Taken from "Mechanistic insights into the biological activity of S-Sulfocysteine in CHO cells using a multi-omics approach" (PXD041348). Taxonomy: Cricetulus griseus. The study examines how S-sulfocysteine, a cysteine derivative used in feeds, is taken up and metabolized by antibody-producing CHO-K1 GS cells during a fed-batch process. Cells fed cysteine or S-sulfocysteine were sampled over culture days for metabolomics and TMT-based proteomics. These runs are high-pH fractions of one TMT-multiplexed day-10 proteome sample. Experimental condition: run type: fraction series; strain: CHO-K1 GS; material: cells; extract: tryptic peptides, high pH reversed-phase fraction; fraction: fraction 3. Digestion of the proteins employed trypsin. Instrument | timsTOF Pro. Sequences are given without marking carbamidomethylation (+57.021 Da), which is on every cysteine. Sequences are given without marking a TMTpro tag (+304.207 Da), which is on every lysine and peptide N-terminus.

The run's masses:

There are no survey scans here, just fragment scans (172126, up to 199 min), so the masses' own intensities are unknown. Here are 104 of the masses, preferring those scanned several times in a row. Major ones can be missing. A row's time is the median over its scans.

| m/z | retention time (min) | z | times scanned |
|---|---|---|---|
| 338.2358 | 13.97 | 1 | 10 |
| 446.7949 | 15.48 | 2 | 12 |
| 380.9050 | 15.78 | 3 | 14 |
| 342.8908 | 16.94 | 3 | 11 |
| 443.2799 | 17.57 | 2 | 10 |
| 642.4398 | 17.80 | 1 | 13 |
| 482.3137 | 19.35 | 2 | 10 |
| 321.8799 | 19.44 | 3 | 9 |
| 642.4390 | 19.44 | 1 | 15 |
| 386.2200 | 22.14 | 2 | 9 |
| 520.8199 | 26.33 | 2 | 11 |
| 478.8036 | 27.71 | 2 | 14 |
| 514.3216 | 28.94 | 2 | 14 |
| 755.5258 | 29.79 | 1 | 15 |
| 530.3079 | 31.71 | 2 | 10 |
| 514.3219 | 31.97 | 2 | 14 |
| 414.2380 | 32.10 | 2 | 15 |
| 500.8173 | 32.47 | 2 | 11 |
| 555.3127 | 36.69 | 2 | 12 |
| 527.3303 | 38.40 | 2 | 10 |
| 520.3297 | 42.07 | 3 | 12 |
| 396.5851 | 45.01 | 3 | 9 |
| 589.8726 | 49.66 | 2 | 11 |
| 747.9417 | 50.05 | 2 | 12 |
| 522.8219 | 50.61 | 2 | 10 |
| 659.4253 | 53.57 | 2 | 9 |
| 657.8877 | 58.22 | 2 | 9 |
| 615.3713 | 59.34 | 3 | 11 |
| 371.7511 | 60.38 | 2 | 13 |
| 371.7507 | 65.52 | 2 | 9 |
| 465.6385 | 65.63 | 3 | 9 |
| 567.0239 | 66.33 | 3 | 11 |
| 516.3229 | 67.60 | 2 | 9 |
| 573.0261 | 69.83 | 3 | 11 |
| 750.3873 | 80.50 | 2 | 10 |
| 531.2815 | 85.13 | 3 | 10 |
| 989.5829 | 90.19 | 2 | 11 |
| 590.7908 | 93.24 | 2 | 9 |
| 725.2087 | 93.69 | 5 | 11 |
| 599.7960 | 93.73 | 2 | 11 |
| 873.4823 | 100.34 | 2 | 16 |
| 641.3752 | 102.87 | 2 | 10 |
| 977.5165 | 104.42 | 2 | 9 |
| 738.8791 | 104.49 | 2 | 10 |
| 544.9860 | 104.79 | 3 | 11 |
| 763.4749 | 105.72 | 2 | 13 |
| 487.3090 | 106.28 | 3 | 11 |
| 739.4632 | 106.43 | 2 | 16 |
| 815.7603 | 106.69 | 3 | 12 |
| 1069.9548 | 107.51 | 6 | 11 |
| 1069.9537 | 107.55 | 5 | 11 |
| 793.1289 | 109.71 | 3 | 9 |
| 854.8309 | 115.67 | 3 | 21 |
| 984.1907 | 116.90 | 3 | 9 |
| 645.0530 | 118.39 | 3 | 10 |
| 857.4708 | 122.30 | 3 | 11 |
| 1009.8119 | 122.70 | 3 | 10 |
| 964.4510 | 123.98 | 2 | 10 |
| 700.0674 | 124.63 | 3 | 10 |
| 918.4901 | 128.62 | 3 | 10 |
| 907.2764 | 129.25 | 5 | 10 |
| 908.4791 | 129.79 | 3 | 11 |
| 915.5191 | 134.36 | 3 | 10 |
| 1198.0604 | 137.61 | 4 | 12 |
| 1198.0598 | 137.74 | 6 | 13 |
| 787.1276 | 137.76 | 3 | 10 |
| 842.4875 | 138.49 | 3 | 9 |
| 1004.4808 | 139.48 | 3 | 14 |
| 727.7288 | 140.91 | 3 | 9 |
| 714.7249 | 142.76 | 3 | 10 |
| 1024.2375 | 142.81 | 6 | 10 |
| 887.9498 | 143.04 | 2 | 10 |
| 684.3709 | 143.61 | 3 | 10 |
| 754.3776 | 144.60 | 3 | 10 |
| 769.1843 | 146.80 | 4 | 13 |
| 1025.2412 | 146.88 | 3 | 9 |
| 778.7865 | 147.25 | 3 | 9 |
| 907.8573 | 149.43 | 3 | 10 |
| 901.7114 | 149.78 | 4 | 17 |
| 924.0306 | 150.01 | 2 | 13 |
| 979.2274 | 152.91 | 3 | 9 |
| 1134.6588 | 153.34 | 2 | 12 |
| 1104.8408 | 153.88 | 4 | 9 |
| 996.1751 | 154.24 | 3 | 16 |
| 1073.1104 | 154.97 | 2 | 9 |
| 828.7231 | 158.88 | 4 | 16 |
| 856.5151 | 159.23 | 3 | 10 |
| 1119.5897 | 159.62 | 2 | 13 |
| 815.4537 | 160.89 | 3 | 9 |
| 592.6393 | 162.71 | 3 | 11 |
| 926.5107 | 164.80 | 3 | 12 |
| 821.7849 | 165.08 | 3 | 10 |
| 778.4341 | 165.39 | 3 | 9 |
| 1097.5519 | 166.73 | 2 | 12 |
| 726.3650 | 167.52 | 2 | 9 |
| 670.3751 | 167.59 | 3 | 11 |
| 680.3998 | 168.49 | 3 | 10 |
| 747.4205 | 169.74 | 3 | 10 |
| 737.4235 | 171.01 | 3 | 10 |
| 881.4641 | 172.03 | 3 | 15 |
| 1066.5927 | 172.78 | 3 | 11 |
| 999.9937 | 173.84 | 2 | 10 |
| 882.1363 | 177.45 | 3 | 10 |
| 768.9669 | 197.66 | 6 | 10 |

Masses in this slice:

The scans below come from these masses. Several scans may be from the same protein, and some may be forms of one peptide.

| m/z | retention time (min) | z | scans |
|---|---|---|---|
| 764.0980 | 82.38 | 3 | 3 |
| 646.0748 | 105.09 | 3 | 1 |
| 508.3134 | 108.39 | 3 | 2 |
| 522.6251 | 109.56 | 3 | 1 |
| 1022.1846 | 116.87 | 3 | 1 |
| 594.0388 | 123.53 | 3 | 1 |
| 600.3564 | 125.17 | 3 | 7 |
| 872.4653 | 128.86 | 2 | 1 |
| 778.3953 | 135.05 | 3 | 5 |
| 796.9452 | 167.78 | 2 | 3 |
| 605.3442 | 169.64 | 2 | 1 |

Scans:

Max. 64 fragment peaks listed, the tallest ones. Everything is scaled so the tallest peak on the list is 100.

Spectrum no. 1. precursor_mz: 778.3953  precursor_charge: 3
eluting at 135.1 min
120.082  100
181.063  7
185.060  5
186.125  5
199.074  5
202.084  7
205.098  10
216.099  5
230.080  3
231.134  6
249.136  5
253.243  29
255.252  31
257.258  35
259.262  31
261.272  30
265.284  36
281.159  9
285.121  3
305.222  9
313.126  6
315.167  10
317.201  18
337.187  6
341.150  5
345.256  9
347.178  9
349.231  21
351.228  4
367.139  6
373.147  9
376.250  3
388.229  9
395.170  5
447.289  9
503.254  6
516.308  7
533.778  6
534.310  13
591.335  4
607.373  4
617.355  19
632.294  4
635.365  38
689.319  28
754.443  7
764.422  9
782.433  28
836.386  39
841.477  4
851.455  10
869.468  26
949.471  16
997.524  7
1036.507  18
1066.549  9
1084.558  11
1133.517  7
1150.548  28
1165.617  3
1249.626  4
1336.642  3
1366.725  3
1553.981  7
Identified fragments: Imm-F = 120.082, y_7 = 836.386, b_4 = 635.365, y_10 = 1150.548, y_6 = 689.319, b_5 = 782.433, b_6 = 869.468, b_4-H2O = 617.355, y_9 = 1036.507, y_8 = 949.471, b_8 = 1084.558, int QSV = 315.167, b_6-H2O = 851.455, int FG = 205.098, y_3 = 388.229, b_2 = 447.289, b_8-H2O = 1066.549, b_5-H2O = 764.422, b_7 = 997.524, b_3-H2O = 516.308, y_10-NH3 = 1133.517, a_5 = 754.443, y_4 = 503.254, int SQ = 216.099, a_6 = 841.477, y_5 = 632.294, y_11 = 1249.626, a_4 = 607.373, b_1 = 376.250, b_9-H2O = 1165.617, y_12 = 1336.642
Best match: AASTFSQSVNSLFGEDNVR
Probability correct: 99%
Also possible: none
Protein: BRI3-binding protein isoform X2 (Bri3bp, A0A8C2MN26)

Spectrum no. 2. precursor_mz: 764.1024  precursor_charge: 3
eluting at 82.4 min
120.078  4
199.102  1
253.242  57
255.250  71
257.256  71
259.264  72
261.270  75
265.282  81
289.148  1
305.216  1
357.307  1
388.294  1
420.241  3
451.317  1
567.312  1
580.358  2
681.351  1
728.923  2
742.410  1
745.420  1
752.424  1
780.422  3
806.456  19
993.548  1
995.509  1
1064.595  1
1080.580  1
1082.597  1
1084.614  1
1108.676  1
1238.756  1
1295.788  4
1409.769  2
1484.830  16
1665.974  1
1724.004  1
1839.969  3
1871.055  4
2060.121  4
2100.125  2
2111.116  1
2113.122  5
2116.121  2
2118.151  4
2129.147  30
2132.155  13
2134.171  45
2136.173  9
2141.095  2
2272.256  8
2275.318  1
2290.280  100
Identified fragments: precursor = 2290.280, y_4 = 806.456, b_9 = 1484.830, y_6 = 1295.788, y_12 = 1871.055, Imm-F = 120.078, b_12 = 1839.969, b_5 = 780.422, b_1 = 420.241, y_2 = 580.358, y_1 = 451.317, a_5 = 752.424, y_5 = 1238.756, b_7 = 995.509, y_11 = 1724.004, b_4 = 681.351, intact tag = 305.216, b_2 = 567.312
Best match: DFGGVTNGKPEEK
Probability correct: 90%
Also possible: none
Protein: Complex I assembly factor ACAD9, mitochondrial (Acad9, A0A061IML4)

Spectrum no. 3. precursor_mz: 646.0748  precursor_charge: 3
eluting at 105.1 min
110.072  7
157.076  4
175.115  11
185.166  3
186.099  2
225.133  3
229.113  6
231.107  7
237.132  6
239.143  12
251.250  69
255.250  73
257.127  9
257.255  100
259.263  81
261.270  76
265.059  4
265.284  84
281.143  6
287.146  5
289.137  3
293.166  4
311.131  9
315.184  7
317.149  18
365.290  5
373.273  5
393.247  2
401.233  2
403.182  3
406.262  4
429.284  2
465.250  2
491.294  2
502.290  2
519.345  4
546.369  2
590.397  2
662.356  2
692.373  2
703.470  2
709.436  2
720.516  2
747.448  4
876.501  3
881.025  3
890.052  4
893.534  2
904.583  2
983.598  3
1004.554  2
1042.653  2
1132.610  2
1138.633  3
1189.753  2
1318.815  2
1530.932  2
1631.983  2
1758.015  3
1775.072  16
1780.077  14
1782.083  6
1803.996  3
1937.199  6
Identified fragments: b_2 = 519.345, b_1 = 406.262, b_4 = 747.448, b_5 = 876.501, y_3 = 720.516, y_3-NH3 = 703.470, b_6 = 1004.554, y_2-NH3 = 590.397, y_8 = 1318.815, y_9 2+ = 709.436, y_10 = 1530.932, y_7 = 1189.753
Best match: TIVEEQLVLKR
Probability correct: 90%
Also possible: none
Protein: Complex I assembly factor ACAD9, mitochondrial (Acad9, A0A061IML4)

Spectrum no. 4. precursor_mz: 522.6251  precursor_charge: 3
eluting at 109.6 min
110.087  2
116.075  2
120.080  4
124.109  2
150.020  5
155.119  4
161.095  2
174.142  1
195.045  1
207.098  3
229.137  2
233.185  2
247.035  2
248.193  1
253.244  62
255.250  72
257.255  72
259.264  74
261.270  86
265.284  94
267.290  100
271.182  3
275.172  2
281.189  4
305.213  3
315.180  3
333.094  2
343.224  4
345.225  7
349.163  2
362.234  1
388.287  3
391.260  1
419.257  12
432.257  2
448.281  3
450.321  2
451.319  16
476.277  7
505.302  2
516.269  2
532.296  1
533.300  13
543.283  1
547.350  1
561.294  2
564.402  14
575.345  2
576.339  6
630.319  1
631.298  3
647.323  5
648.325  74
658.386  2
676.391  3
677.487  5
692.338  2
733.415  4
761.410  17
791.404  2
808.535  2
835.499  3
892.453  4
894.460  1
Identified fragments: b_2 = 476.277, y_3 = 345.225, intact tag = 305.213, a_2 = 448.281, b_4 = 676.391, y_5 = 561.294, y_6 = 692.338, y_7 = 791.404, b_4-H2O = 658.386, y_4 = 432.257, b_3 = 575.345, b_1 = 362.234, y_5-H2O = 543.283, a_3 = 547.350
Best match: GNVTVVMESIGR
Probability correct: 90%
Also possible: none
Protein: Complex I assembly factor ACAD9, mitochondrial (Acad9, A0A061IML4)

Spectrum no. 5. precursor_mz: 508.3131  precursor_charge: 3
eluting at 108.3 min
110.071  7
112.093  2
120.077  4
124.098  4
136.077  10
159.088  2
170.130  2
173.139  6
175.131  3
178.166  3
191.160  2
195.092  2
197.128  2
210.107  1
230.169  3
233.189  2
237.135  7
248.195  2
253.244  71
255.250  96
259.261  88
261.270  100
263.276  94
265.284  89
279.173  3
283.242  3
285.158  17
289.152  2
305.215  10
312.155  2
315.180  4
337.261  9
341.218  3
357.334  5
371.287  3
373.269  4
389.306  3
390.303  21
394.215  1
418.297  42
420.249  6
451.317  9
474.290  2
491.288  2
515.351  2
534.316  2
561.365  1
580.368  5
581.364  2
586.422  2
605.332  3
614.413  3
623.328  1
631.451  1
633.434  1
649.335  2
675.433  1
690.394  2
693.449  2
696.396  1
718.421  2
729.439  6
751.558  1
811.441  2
Identified fragments: b_1 = 418.297, a_1 = 390.303, intact tag = 305.215, y_1 = 451.317, b_4 = 729.439, y_2 = 580.368, b_3 = 614.413, b_2 = 515.351, a_3 = 586.422, y_3 = 693.449, y_3-H2O = 675.433
Best match: IPVDTLEK
Probability correct: 90%
Also possible: none
Protein: Complex I assembly factor ACAD9, mitochondrial (Acad9, A0A061IML4)

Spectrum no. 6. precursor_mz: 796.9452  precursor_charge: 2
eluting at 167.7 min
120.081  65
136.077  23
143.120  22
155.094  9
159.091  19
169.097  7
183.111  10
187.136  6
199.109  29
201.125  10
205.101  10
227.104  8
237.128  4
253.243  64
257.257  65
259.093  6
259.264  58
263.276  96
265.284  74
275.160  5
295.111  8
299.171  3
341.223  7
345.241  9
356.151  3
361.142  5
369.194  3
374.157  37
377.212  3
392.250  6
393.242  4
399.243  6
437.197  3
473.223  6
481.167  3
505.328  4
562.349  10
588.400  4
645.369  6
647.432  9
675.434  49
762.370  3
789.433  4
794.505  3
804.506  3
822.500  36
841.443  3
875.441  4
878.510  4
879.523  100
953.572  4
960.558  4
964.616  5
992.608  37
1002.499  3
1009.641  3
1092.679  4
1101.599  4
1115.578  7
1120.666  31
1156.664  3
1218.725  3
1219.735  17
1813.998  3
Identified fragments: b_6 = 879.523, Imm-F = 120.081, b_4 = 675.434, y_3 = 374.157, b_7 = 992.608, b_5 = 822.500, b_8 = 1120.666, b_9 = 1219.735, b_3 = 562.349, b_1 = 392.250, y_4 = 473.223, y_2-H2O = 259.093, a_7 = 964.616, b_2 = 505.328, a_5 = 794.505, int GIQ = 299.171
Best match: SLGLFGIQVPEE
Probability correct: 99%
Also possible: none
Protein: Complex I assembly factor ACAD9, mitochondrial (Acad9, A0A061IML4)

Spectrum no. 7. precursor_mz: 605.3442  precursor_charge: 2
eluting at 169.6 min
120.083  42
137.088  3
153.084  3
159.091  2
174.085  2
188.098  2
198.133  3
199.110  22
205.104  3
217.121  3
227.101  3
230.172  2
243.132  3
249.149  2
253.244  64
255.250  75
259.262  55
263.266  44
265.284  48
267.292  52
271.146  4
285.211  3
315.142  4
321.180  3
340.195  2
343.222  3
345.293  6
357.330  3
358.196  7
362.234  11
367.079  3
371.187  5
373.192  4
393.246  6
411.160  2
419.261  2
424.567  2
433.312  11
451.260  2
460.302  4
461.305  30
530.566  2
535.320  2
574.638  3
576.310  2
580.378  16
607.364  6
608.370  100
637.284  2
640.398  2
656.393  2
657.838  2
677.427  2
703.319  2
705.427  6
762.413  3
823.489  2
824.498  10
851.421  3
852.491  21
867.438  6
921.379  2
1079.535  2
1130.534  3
Identified fragments: b_3 = 608.370, b_2 = 461.305, b_5 = 852.491, a_3 = 580.378, b_1 = 362.234, a_2 = 433.312, a_5 = 824.498, y_3 = 358.196, b_4 = 705.427, y_2-H2O = 243.132, a_4 = 677.427
Best match: GVFPFPEI
Probability correct: 90%
Also possible: none
Protein: Complex I assembly factor ACAD9, mitochondrial (Acad9, A0A061IML4)

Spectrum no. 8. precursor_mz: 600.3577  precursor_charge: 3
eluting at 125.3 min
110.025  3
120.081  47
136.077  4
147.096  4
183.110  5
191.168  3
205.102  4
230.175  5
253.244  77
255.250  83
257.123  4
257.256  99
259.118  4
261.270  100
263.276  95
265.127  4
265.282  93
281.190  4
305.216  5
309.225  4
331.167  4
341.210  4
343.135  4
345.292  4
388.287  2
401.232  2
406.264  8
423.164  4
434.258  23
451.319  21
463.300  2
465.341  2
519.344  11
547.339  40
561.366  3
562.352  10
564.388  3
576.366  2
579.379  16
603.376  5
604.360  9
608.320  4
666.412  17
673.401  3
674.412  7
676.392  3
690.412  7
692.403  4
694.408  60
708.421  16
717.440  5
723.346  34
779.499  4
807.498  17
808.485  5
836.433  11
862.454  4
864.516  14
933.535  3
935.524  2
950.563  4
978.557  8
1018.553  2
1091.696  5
Identified fragments: b_3 = 694.408, Imm-F = 120.081, b_2 = 547.339, b_1 = 434.258, y_1 = 451.319, a_3 = 666.412, b_4 = 807.498, y_2 = 579.379, y_3 = 708.421, b_5 = 864.516, a_2 = 519.344, y_2-NH3 = 562.352, a_1 = 406.264, b_6 = 978.557, y_3-H2O = 690.412, intact tag = 305.216, a_6 = 950.563, a_4 = 779.499, y_2-H2O = 561.366, b_3-H2O = 676.392
Best match: ELFLGNIEQK
Probability correct: 99%
Also possible: none
Protein: Complex I assembly factor ACAD9, mitochondrial (Acad9, A0A061IML4)

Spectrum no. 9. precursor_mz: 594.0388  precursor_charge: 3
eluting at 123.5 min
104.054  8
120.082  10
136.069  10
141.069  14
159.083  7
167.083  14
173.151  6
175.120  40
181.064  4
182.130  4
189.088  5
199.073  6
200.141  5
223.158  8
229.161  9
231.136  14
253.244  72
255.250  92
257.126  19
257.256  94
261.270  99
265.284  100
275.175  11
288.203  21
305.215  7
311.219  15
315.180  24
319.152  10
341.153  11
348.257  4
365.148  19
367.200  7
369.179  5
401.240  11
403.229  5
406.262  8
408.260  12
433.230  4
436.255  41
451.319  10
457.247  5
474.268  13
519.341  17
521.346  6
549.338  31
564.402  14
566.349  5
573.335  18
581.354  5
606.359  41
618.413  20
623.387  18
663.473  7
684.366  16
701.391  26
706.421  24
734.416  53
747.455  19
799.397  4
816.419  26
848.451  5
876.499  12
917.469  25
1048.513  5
Compared with scan 3, this peptide measures about 156.11 Da lighter. Shared peaks include scan 3's b_1, b_2, b_4 and b_5. Shifted by that mass: that scan's y_3 to 564.402 (y_2 here).
Identified fragments: b_3 = 618.413, b_4 = 747.455, y_7-NH3 2+ = 573.335, b_2 = 519.341, y_2 = 564.402, b_5 = 876.499, y_1 = 451.319, b_1 = 406.262, y_3 = 663.473, intact tag = 305.215
Best match: TIVEEQLVLK
Probability correct: 90%
Also possible: none
Protein: Complex I assembly factor ACAD9, mitochondrial (Acad9, A0A061IML4)
Further peaks fit a co-eluting peptide: MLGQMTDQVADLR (3+, m/z 594.64): y_1 = 175.120, y_2 = 288.203, y_3 = 403.229, y_4 = 474.268, b_2 = 549.338, b_3 = 606.359, y_6 = 701.391, b_4 = 734.416, y_7 = 816.419, y_8 = 917.469, y_9 = 1048.513

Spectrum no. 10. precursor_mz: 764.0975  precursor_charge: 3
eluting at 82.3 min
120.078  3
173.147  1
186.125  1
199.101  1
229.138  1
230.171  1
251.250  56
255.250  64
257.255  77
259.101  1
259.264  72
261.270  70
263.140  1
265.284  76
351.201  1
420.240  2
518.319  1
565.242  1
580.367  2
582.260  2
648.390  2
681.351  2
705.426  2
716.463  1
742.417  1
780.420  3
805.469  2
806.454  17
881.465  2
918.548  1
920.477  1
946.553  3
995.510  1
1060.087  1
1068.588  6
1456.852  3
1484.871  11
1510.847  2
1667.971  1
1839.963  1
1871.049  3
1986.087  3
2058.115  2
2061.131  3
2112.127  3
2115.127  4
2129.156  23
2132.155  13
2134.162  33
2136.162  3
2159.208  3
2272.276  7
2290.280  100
The same precursor as scan 2 and at about the same time. Shared peaks include that scan's b_1, b_4, b_5, b_7, b_12, y_2, y_4 and y_12.
Identified fragments: precursor = 2290.280, y_4 = 806.454, b_5 = 780.420, y_12 = 1871.049, Imm-F = 120.078, b_1 = 420.240, b_4 = 681.351, y_8 = 1510.847, b_6 = 881.465, y_9 2+ = 805.469, y_6 2+ = 648.390, y_2 = 580.367, b_12 2+ = 920.477, b_7 = 995.510, b_12 = 1839.963
Best match: DFGGVTNGKPEEK
Probability correct: 90%
Also possible: none
Protein: Complex I assembly factor ACAD9, mitochondrial (Acad9, A0A061IML4)

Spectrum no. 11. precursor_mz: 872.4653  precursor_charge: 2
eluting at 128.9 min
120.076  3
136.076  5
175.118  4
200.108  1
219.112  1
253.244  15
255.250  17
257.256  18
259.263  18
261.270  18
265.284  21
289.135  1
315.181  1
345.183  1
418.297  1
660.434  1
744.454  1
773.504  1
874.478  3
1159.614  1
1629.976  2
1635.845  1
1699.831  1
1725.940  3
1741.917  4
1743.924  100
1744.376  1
Identified fragments: precursor = 1743.924, Imm-Y = 136.076, y_1 = 175.118, b_3 = 660.434, b_1 = 418.297, b_4 = 773.504
Best match: LIELTAEYACTR
Probability correct: 90%
Also possible: none
Protein: Complex I assembly factor ACAD9, mitochondrial (Acad9, A0A061IML4)

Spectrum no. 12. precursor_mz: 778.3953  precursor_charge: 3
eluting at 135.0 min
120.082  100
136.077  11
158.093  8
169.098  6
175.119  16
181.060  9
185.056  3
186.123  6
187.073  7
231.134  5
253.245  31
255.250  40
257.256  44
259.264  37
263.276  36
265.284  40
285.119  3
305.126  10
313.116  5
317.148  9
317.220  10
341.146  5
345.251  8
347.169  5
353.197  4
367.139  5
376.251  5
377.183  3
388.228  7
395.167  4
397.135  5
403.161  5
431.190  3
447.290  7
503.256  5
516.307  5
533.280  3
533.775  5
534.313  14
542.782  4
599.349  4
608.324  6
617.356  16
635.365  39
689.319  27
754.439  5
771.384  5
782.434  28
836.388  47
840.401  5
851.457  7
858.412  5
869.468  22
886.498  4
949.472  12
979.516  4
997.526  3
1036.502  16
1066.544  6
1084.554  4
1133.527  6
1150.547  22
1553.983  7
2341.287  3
The same precursor as scan 1 and at about the same time. Shared peaks include scan 1's b_8, y_3, y_4, y_6, y_7, y_8, y_9 and y_10.
Identified fragments: Imm-F = 120.082, y_7 = 836.388, b_4 = 635.365, b_5 = 782.434, y_6 = 689.319, b_6 = 869.468, y_10 = 1150.547, b_4-H2O = 617.356, y_1 = 175.119, y_9 = 1036.502, y_8 = 949.472, y_1-NH3 = 158.093, b_6-H2O = 851.457, b_2 = 447.290, int GE = 187.073, y_3 = 388.228, y_10-NH3 = 1133.527, b_8-H2O = 1066.544, b_3-H2O = 516.307, y_4 = 503.256, a_5 = 754.439, b_1 = 376.251, b_8 = 1084.554, b_7-H2O = 979.516, b_7 = 997.526
Best match: AASTFSQSVNSLFGEDNVR
Probability correct: 99%
Also possible: none
Protein: BRI3-binding protein isoform X2 (Bri3bp, A0A8C2MN26)

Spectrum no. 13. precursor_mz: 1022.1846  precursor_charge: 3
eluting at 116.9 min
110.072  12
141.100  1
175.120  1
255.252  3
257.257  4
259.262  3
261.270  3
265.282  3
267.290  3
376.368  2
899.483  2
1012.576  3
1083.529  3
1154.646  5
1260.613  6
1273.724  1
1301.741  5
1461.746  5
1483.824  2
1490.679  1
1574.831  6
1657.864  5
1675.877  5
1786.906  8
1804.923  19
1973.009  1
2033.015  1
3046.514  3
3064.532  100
Identified fragments: precursor = 3064.532, b_14 = 1804.923, Imm-H = 110.072, b_14-H2O = 1786.906, b_12 = 1574.831, y_13 = 1260.613, b_9 = 1154.646, b_11 = 1461.746, b_13-H2O = 1657.864, b_13 = 1675.877, y_21 2+ = 1083.529, b_7 = 1012.576, b_6 = 899.483, y_1 = 175.120, b_16 = 1973.009
Best match: LASGEHIAAFCLTEPASGSDAASIQTR
Probability correct: 90%
Also possible: none
Protein: Complex I assembly factor ACAD9, mitochondrial (Acad9, A0A061IML4)

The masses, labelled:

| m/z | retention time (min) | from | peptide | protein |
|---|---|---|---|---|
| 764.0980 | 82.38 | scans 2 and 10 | DFGGVTNGKPEEK | Acad9 |
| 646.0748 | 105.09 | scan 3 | TIVEEQLVLKR | Acad9 |
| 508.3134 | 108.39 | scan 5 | IPVDTLEK | Acad9 |
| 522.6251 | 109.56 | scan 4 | GNVTVVMESIGR | Acad9 |
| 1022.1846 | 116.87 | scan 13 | LASGEHIAAFCLTEPASGSDAASIQTR | Acad9 |
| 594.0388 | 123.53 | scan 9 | TIVEEQLVLK | Acad9 |
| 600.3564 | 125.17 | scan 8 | ELFLGNIEQK | Acad9 |
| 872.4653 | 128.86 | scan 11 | LIELTAEYACTR | Acad9 |
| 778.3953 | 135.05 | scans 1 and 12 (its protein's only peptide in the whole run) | AASTFSQSVNSLFGEDNVR | Bri3bp (rests on one peptide) |
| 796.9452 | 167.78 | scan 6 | SLGLFGIQVPEE | Acad9 |
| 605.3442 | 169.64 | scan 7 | GVFPFPEI | Acad9 |

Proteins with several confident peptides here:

- Scans 2, 3, 4, 5, 6, 7, 8, 9, 10, 11 and 13: 10 peptides of Complex I assembly factor ACAD9, mitochondrial (Acad9, A0A061IML4). These scans cover residues 49-66, 100-107, 110-121, 176-202, 257-269, 325-336, 465-476 and 529-539 of its 628 residues.